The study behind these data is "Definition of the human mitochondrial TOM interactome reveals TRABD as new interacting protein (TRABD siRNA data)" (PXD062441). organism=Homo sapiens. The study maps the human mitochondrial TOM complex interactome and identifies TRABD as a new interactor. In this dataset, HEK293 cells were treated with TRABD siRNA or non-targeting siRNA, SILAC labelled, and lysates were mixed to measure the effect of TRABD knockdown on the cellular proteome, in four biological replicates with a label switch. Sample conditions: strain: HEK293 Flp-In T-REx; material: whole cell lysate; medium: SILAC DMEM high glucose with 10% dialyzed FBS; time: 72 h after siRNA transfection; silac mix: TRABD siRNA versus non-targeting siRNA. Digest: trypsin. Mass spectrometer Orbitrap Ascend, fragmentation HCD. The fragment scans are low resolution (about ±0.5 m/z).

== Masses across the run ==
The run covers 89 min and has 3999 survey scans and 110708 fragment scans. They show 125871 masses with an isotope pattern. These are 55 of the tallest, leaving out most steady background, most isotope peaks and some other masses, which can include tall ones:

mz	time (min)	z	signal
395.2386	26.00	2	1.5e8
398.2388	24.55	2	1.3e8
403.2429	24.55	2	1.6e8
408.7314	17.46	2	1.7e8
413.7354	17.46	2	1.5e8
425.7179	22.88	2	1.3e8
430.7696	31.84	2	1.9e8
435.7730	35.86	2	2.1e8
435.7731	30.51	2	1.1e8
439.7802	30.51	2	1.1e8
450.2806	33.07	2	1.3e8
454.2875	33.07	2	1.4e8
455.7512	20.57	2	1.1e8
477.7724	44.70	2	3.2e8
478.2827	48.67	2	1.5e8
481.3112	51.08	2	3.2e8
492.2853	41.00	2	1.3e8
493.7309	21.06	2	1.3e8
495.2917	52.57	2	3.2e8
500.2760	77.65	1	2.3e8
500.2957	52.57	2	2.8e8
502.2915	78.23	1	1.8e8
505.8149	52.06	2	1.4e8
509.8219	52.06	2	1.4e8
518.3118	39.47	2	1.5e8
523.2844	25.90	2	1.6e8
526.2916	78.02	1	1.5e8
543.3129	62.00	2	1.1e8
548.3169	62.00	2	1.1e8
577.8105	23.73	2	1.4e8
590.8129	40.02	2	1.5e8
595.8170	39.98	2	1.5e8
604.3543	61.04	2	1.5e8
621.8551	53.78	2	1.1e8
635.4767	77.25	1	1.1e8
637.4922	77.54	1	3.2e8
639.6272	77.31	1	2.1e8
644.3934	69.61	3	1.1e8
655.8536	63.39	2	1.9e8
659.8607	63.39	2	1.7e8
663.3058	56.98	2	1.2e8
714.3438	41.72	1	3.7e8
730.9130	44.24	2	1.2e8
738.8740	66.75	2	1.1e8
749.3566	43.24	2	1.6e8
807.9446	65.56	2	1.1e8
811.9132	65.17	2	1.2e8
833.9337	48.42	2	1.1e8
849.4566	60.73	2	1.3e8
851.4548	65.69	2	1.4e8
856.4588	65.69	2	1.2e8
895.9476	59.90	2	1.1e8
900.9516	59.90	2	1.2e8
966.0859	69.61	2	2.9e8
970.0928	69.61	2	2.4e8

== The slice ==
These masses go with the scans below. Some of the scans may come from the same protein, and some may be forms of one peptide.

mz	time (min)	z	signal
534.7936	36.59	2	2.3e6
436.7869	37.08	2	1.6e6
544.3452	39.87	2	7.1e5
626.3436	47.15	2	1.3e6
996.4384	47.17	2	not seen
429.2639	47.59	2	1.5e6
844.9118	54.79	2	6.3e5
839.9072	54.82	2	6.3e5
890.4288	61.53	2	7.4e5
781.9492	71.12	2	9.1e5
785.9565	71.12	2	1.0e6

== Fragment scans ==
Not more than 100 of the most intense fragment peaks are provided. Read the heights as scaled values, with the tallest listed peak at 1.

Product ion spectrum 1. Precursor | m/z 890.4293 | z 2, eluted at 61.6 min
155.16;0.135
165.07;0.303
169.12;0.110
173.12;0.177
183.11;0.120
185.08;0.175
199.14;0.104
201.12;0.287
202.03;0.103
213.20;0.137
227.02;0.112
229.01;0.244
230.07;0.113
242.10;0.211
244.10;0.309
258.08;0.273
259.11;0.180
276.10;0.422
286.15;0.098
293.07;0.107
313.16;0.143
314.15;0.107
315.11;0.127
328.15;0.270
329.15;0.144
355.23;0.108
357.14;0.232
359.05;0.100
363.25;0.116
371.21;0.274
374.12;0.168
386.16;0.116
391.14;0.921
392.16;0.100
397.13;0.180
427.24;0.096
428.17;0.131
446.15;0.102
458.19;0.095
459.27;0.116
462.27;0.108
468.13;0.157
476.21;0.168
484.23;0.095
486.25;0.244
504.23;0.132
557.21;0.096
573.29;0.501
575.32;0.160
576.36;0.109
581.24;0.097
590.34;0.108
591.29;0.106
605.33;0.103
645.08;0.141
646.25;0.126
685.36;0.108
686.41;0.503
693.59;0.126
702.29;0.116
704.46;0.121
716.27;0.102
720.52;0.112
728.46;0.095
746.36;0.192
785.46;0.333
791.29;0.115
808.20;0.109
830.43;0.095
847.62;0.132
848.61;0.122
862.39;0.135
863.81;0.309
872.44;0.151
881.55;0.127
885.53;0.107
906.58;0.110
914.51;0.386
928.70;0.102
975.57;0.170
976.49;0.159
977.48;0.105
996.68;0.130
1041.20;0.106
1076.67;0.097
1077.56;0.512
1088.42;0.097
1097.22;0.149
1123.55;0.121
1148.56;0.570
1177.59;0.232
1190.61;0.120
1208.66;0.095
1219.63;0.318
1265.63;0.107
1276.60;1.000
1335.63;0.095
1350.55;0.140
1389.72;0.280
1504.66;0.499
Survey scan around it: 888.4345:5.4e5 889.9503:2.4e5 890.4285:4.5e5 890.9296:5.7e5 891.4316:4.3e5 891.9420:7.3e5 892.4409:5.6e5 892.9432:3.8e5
Explained peaks: y1 +K(+8) 155.16; y3 +SE 371.21; y5 +SD 573.29; y6 +L 686.41; y7 +V 785.46; y8 +E 914.51; y9 +Y 1077.56; y10 +A 1148.56; y11 +A 1219.63; y12 +G 1276.60; y13 +L 1389.72; y14 +D 1504.66; b2 +FQ 276.10; b3 +D 391.14; b4 +L 504.23; b2-H2O 258.08; b3-NH3 374.12; b7-H2O 685.36; b11-NH3 1190.61; a3 363.25; a4 476.21; y4 or b4-H2O 486.25; precursor-H2O^2+ 881.55; b3 iso1 392.16
Best match: FQDLGAAYEVLSDSEK(+8)
Conf.: high

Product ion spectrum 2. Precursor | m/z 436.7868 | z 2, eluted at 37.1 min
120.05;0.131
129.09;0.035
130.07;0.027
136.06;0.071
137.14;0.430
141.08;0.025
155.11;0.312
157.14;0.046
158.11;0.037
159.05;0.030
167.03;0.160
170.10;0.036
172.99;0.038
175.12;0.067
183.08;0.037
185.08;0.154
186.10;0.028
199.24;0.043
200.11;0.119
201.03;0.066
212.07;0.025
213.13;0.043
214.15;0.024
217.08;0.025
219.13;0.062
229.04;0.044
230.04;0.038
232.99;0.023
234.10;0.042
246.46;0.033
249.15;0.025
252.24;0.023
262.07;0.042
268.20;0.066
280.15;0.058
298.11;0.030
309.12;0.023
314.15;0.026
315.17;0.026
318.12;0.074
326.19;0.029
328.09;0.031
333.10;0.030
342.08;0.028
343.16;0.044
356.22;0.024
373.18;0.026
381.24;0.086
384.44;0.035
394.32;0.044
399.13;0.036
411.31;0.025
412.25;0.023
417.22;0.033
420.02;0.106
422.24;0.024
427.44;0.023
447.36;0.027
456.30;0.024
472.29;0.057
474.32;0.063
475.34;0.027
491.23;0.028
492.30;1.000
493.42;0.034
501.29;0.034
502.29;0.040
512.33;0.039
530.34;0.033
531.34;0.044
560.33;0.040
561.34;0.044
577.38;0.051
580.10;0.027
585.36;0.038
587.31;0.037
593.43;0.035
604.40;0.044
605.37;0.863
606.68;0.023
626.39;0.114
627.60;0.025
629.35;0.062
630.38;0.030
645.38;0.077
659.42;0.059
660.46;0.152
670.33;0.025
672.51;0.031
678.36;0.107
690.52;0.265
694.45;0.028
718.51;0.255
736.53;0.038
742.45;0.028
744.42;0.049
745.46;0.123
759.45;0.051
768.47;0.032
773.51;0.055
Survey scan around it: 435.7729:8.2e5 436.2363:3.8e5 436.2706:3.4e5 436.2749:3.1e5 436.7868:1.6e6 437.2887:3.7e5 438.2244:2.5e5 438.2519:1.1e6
Explained peaks: y1 +K(+8) 155.11; y2 +I 268.20; y3 +L 381.24; y5 +PD 593.43; b2 +R(+10)L 280.15; b4 +PD 492.30; b5 +L 605.37; b6 +I 718.51; y1-H2O 137.14; b5-H2O 587.31; a2 252.24; a6 690.52; b4 iso1 493.42
Best match: R(+10)LPDLIK(+8)
Conf.: high

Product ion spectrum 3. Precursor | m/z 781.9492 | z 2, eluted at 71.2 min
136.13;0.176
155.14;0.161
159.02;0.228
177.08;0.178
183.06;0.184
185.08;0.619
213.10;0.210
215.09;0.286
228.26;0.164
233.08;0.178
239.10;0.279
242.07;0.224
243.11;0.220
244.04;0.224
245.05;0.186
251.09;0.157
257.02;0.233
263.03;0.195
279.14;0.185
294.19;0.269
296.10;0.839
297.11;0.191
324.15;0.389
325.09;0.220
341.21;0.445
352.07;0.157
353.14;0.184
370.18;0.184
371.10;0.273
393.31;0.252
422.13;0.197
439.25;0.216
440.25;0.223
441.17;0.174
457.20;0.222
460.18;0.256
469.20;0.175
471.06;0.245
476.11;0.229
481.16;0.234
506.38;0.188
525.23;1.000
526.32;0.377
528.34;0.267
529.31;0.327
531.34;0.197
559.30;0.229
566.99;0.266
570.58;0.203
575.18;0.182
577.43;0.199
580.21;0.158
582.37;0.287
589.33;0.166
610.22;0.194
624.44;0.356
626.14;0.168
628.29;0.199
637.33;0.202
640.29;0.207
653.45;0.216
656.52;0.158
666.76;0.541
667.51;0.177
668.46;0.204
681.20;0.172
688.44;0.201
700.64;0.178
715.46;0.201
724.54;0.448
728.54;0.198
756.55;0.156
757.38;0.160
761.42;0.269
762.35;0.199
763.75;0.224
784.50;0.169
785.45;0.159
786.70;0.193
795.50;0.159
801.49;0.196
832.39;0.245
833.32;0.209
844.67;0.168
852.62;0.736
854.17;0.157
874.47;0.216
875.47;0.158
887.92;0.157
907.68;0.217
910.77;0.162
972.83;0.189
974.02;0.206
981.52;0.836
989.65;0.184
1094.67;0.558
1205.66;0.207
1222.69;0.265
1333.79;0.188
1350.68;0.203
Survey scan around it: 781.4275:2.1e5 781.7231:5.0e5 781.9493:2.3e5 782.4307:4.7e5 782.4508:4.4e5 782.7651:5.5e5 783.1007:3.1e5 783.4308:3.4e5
Explained peaks: y2 +FK 294.19; y3 +V 393.31; y4 +L 506.38; y5 +A 577.43; y6 +F 724.54; y7 +A 795.50; y8 +G 852.62; y9 +E 981.52; y10 +L 1094.67; y11 +Q 1222.69; y12 +Q 1350.68; b2 +VI 213.10; b3 +Q 341.21; b4 +Q 469.20; b5 +L 582.37; y11-NH3 1205.66; b3-NH3 324.15; a2 185.08
Best match: VIQQLEGAFALVFK
Conf.: high

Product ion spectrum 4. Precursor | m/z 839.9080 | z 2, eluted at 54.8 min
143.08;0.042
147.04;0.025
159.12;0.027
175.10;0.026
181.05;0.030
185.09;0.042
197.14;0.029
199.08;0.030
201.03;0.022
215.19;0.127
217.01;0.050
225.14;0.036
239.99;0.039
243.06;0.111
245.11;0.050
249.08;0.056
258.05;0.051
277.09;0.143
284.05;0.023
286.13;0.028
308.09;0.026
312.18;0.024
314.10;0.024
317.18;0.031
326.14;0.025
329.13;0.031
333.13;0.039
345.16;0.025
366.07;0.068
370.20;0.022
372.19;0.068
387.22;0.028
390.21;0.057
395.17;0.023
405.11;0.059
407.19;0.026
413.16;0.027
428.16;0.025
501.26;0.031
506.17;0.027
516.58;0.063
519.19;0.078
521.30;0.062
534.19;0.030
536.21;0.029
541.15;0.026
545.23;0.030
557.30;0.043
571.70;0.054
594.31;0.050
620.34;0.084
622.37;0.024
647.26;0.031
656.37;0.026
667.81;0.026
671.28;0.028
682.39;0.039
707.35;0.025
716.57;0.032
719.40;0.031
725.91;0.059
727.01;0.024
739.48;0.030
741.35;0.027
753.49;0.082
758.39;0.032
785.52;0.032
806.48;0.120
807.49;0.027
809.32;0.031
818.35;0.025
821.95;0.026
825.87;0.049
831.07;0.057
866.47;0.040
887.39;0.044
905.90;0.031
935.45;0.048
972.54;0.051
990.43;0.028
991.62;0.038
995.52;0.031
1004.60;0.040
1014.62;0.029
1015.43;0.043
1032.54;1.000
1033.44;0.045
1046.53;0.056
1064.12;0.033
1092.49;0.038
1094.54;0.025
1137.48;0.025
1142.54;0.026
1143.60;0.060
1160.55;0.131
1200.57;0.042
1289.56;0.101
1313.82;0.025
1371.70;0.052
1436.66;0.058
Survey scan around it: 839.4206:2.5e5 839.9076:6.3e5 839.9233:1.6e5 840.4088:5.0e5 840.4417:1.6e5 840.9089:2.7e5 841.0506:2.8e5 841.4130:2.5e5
Explained peaks: y1 +R 175.10; y3 +TM 407.19; y4 +N 521.30; y5 +V 620.34; y6 +V 719.40; y7 +S 806.48; y8 +E 935.45; y9 +P 1032.54; y10 +Q 1160.55; y11 +E 1289.56; y12 +F 1436.66; b2 +EI 243.06; b4 +FE 519.19; b5 +Q 647.26; y9-NH3 1015.43; y10-H2O 1142.54; b2-H2O 225.14; b3-H2O 372.19; b4-H2O 501.26; a2 215.19; y7 iso1 807.49; y9 iso1 1033.44
Best match: EIFEQPESVVNTMR
Conf.: high

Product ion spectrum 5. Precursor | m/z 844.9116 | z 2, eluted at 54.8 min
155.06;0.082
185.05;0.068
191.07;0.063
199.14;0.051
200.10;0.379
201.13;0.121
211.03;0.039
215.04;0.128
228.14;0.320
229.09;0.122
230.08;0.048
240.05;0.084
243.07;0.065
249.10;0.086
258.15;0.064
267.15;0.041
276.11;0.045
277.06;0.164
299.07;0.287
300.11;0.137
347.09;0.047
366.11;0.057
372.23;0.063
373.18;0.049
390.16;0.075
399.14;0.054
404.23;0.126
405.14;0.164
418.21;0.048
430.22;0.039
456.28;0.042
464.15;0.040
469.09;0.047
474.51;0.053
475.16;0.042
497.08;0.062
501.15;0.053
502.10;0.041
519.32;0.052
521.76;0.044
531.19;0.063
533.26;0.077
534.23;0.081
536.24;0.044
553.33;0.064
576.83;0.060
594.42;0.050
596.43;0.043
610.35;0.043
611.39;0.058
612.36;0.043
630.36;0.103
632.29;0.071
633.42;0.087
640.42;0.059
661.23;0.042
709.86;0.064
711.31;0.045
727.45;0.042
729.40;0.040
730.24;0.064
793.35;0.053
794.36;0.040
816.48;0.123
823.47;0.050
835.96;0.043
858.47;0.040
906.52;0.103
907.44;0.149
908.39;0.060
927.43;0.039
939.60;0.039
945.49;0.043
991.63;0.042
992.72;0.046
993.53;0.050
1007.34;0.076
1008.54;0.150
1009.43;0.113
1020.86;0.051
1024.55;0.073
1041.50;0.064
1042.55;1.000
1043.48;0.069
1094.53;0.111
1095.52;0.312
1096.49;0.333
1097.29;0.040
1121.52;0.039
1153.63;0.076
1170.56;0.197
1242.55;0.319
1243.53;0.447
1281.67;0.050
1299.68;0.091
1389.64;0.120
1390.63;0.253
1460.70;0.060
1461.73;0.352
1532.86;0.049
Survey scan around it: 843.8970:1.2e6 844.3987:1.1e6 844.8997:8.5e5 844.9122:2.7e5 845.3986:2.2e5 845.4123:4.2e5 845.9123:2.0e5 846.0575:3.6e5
Compared with scan 4, this peptide measures about 10.01 Da heavier. Recurring here: scan 4's b2 and b4. Shifted by that mass: scan 4's y1 to 185.05, y4 to 531.19, y6 to 729.40, y7 to 816.48, y8 to 945.49.
Explained peaks: y1 +R(+10) 185.05; y4 +NTM 531.19; y6 +VV 729.40; y7 +S 816.48; y8 +E 945.49; y9 +P 1042.55; y10 +Q 1170.56; y11 +E 1299.68; b2 +EI 243.07; b3 +F 390.16; b4 +E 519.32; y2-NH3 299.07; y3-H2O 399.14; y6-H2O 711.31; y8-H2O 927.43; y9-H2O 1024.55; y10-NH3 1153.63; y11-H2O 1281.67; b3-H2O 372.23; b4-H2O 501.15; b6-NH3 727.45; b9-H2O 1041.50; a2 215.04; y5 or b5-NH3 630.36; y9 iso1 1043.48
Best match: EIFEQPESVVNTMR(+10)
Conf.: high

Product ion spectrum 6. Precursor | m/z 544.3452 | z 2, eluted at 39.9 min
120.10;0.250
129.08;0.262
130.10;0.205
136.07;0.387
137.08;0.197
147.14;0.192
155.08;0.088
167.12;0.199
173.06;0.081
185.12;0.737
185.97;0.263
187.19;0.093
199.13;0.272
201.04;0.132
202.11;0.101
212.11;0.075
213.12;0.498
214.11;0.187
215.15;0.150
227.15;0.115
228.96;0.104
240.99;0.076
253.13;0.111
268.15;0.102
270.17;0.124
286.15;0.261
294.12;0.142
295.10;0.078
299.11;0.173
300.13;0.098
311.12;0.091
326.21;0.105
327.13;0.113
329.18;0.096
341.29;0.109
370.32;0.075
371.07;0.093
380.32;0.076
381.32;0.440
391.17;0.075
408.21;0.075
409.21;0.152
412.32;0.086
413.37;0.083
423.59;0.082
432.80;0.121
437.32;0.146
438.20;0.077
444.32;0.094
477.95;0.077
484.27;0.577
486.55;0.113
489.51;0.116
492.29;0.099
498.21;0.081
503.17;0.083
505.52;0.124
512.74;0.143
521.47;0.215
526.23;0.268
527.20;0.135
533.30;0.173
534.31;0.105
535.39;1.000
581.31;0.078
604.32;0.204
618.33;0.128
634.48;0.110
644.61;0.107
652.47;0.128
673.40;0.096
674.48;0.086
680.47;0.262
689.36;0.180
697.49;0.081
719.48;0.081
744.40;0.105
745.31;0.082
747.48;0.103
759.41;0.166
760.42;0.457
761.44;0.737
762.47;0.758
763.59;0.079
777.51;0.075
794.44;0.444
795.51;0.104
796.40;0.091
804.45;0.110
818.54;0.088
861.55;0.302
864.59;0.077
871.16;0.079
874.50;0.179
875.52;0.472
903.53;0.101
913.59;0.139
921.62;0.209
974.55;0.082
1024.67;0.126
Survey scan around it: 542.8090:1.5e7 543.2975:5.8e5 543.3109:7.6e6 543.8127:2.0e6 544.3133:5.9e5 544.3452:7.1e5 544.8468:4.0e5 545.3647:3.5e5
Explained peaks: y1 +R(+10) 185.12; y3 +GV 341.29; y6 +LLI 680.47; y7 +P 777.51; y8 +S 864.59; y9 +G 921.62; b3 +R(+10)GS 311.12; b4 +P 408.21; b5 +L 521.47; b6 +L 634.48; b7 +I 747.48; b8 +G 804.45; b9 +V 903.53; y1-H2O 167.12; y4-NH3 437.32; b3-NH3 294.12; b4-NH3 391.17; a4 380.32; precursor-H2O^2+ 535.39
Best match: R(+10)GSPLLIGVR(+10)
Conf.: high

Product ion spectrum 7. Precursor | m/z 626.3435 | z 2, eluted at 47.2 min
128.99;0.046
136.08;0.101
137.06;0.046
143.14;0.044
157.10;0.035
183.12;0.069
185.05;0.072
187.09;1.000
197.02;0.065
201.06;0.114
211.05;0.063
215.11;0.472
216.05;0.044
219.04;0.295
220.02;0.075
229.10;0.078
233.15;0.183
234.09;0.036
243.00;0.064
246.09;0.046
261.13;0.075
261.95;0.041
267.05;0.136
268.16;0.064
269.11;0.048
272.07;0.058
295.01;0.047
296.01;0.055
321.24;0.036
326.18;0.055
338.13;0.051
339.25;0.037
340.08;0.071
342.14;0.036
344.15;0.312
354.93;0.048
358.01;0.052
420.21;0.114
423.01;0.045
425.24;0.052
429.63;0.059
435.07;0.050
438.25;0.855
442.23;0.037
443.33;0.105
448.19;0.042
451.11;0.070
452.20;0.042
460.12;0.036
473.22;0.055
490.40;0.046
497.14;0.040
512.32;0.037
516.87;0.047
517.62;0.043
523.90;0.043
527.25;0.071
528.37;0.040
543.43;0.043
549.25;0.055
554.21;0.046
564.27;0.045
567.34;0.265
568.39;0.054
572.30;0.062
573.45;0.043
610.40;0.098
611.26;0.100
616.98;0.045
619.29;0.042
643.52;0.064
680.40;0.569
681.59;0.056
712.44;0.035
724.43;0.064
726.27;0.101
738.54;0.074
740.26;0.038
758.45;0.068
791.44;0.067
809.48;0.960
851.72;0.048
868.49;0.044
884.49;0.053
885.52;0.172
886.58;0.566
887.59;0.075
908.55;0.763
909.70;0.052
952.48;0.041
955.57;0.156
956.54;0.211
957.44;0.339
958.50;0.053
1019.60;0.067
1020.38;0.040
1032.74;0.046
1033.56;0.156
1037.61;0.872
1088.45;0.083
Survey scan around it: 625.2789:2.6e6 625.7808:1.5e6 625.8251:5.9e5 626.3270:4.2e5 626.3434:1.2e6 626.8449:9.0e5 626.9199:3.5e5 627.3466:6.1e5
Explained peaks: y4 438.25; y5 +E 567.34; y6 +I 680.40; y7 +E 809.48; y8 +V 908.55; y9 +E 1037.61; b2 +TL 215.11; b3 +E 344.15; b4 +V 443.33; b5 +E 572.30; y4-H2O 420.21; y7-H2O 791.44; y9-H2O 1019.60; b3-H2O 326.18; b4-H2O 425.24; b5-H2O 554.21; a2 187.09; y5 iso1 568.39; y6 iso1 681.59; y8 iso1 909.70
Best match: TLEVEIEPGVR(+10)
Conf.: high

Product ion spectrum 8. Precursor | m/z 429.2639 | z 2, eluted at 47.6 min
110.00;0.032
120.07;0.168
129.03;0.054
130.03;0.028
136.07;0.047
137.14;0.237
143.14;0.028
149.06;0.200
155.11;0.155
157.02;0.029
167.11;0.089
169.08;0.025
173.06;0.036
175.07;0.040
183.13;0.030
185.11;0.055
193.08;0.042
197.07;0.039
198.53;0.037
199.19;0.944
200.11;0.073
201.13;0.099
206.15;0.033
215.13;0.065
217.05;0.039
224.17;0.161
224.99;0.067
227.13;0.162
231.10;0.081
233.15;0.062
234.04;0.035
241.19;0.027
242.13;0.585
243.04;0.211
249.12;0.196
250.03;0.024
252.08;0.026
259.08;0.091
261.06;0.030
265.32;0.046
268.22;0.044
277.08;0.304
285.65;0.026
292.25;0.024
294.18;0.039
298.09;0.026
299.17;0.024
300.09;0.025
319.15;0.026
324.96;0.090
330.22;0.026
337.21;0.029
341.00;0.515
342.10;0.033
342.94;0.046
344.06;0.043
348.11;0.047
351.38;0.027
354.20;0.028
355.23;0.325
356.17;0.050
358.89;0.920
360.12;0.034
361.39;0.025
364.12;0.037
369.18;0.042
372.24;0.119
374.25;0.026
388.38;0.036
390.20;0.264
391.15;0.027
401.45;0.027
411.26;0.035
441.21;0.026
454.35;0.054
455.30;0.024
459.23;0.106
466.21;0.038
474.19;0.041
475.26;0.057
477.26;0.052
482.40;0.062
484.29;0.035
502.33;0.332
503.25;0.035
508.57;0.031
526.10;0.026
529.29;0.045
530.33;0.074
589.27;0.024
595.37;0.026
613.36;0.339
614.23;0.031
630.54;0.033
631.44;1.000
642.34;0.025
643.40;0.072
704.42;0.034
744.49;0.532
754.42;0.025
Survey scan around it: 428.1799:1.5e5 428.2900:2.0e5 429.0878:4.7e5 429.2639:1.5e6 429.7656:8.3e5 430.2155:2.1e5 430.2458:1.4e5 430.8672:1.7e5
Explained peaks: y1 +K(+8) 155.11; y2 +S 242.13; y3 +L 355.23; y4 +F 502.33; y5 +E 631.44; y6 +I 744.49; b2 +LI 227.13; y1-H2O 137.14; y2-H2O 224.17; y3-H2O 337.21; y4-H2O 484.29; a2 199.19; Imm-F 120.07
Best match: LIEFLSK(+8)
Conf.: high

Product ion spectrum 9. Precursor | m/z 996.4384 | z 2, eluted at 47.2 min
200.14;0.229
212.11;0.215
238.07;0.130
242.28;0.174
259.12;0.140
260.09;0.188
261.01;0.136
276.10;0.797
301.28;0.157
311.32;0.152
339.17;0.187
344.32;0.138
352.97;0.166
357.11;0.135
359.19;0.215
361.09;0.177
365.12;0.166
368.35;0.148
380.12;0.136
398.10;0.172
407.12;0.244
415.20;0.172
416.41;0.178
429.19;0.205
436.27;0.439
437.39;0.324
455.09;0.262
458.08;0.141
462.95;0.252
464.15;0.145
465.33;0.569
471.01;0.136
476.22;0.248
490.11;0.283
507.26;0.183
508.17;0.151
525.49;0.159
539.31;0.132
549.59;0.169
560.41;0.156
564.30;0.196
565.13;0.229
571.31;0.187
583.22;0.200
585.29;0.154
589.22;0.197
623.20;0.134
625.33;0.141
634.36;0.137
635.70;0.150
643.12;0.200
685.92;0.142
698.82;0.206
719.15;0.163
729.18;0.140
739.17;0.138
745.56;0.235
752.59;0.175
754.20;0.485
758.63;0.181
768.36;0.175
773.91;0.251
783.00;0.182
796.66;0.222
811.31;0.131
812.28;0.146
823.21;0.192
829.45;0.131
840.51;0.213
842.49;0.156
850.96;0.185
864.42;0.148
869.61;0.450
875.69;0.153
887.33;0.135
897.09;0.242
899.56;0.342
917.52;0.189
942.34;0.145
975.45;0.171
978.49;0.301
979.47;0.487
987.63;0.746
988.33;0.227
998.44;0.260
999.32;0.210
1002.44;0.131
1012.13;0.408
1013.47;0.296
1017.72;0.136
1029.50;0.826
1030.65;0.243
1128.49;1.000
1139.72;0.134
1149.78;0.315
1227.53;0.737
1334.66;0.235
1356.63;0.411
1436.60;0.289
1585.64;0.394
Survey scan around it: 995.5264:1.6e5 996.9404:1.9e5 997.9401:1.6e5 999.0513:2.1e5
Explained peaks: y3 +NVK(+8) 368.35; y4 +P 465.33; y5 +C(cam) 625.33; y6 +E 754.20; y8 +C(cam)D 1029.50; y9 +V 1128.49; y10 +V 1227.53; y11 +E 1356.63; y13 +TQ 1585.64; b2 +FQ 276.10; b3 +M 407.12; b4 +T 508.17; b7 +QEV 864.42; b2-NH3 259.12; b4-H2O 490.11; precursor-H2O^2+ 987.63; y8 iso1 1030.65
Best match: FQMTQEVVC(cam)DEC(cam)PNVK(+8)
Conf.: high

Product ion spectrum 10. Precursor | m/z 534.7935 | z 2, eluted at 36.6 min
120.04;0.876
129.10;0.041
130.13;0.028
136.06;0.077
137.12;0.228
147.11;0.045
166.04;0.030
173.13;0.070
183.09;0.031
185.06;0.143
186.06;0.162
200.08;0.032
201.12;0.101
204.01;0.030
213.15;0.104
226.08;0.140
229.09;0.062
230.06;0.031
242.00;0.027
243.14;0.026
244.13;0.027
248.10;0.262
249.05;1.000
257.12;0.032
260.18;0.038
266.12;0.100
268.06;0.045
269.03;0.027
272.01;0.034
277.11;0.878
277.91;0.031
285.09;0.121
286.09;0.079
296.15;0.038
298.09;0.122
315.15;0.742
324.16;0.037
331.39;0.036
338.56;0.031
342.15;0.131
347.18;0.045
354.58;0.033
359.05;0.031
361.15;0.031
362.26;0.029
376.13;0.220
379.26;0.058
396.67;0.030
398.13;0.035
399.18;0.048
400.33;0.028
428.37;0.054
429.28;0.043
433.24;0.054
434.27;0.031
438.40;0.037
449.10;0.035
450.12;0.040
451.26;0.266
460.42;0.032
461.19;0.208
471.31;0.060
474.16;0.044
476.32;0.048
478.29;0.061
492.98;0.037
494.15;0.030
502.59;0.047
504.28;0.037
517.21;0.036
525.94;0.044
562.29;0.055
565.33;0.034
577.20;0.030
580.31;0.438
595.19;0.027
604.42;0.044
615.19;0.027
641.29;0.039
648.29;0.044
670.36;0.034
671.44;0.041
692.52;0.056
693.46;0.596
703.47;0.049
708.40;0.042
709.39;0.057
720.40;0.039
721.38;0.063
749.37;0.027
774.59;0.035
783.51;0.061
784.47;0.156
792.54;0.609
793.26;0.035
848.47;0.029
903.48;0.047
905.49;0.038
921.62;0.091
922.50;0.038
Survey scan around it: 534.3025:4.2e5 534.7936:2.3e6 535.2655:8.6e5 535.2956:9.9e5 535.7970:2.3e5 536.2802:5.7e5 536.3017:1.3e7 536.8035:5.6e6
Explained peaks: y3 +PQA 315.15; y4 +K(+8) 451.26; y4^2+ 226.08; y5 +E 580.31; y6 +I 693.46; y7 +V 792.54; y8 +E 921.62; b2 +FE 277.11; b3 +V 376.13; y2-H2O 200.08; y2-NH3 201.12; y3-NH3 298.09; y5-H2O 562.29; y8-H2O 903.48; b4-H2O 471.31; a2 249.05; y8^2+ or a4 461.19; y8 iso1 922.50
Best match: FEVIEK(+8)PQA
Conf.: high

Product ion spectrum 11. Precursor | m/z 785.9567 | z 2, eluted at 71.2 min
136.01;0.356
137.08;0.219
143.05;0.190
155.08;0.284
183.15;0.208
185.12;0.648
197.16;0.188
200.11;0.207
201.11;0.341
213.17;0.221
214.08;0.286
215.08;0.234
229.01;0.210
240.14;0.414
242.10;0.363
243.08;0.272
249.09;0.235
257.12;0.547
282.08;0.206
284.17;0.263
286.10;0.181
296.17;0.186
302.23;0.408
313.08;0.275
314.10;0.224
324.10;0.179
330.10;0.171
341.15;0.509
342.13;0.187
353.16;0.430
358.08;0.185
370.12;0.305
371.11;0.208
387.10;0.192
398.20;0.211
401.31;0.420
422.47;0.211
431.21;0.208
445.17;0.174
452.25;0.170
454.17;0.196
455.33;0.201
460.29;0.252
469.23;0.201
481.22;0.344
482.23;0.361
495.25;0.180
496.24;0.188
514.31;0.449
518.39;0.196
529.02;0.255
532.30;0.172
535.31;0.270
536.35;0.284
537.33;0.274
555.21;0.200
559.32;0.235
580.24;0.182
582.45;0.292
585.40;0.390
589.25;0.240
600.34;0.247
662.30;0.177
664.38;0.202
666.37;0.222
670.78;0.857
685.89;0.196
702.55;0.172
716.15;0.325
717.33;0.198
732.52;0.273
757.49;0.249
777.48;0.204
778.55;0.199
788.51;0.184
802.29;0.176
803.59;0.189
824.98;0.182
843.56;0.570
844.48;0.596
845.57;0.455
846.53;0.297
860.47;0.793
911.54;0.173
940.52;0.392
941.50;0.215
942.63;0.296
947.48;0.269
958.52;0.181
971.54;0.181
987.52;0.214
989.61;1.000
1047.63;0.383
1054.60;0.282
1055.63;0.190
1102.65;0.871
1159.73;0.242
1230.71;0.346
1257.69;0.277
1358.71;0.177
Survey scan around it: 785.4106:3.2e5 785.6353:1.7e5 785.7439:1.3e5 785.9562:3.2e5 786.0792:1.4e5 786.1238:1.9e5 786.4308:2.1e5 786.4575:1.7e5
Relative to scan 3, the neutral mass is about 8.01 Da heavier. Recurring here: scan 3's b2, b3, b4 and b5. Shifted by that mass: that scan's y2 to 302.23, y3 to 401.31, y4 to 514.31, y5 to 585.40, y6 to 732.52.
Explained peaks: y1 +K(+8) 155.08; y2 +F 302.23; y3 +V 401.31; y4 +L 514.31; y5 +A 585.40; y6 +F 732.52; y7 +A 803.59; y8 +G 860.47; y9 +E 989.61; y9^2+ 495.25; y10 +L 1102.65; y11 +Q 1230.71; y12 +Q 1358.71; b2 +VI 213.17; b3 +Q 341.15; b4 +Q 469.23; b5 +L 582.45; y2-H2O 284.17; y9-H2O 971.54; b4-NH3 452.25; a2 185.12
Best match: VIQQLEGAFALVFK(+8)
Conf.: high

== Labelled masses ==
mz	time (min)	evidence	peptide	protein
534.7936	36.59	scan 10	FEVIEK(+8)PQA	ATP5PF
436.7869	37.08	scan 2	R(+10)LPDLIK(+8)	GFPT1
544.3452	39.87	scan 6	R(+10)GSPLLIGVR(+10)	GFPT1 (or a close relative)
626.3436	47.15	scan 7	TLEVEIEPGVR(+10)	DNAJB11
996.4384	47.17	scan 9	FQMTQEVVC(cam)DEC(cam)PNVK(+8)	DNAJB11
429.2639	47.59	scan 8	LIEFLSK(+8)	CAB39
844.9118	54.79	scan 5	EIFEQPESVVNTMR(+10)	GFPT1
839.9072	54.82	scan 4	EIFEQPESVVNTMR	GFPT1
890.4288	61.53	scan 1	FQDLGAAYEVLSDSEK(+8)	DNAJB11
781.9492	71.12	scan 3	VIQQLEGAFALVFK	GFPT1 (or a close relative)
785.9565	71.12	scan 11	VIQQLEGAFALVFK(+8)	GFPT1 (or a close relative)

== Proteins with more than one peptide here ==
- Scans 1, 7 and 9: 3 peptides of DnaJ homolog subfamily B member 11 (DNAJB11, Q9UBS4). These scans cover residues 67-82, 185-200 and 207-217 of its 358 residues.
- Scans 2, 3, 4, 5, 6 and 11: 4 peptides of Glutamine--fructose-6-phosphate aminotransferase [isomerizing] 1 (GFPT1, Q06210). These scans cover residues 177-190, 203-212, 346-359 and 530-536 of its 699 residues. 2 of the peptides could also come from a close relative.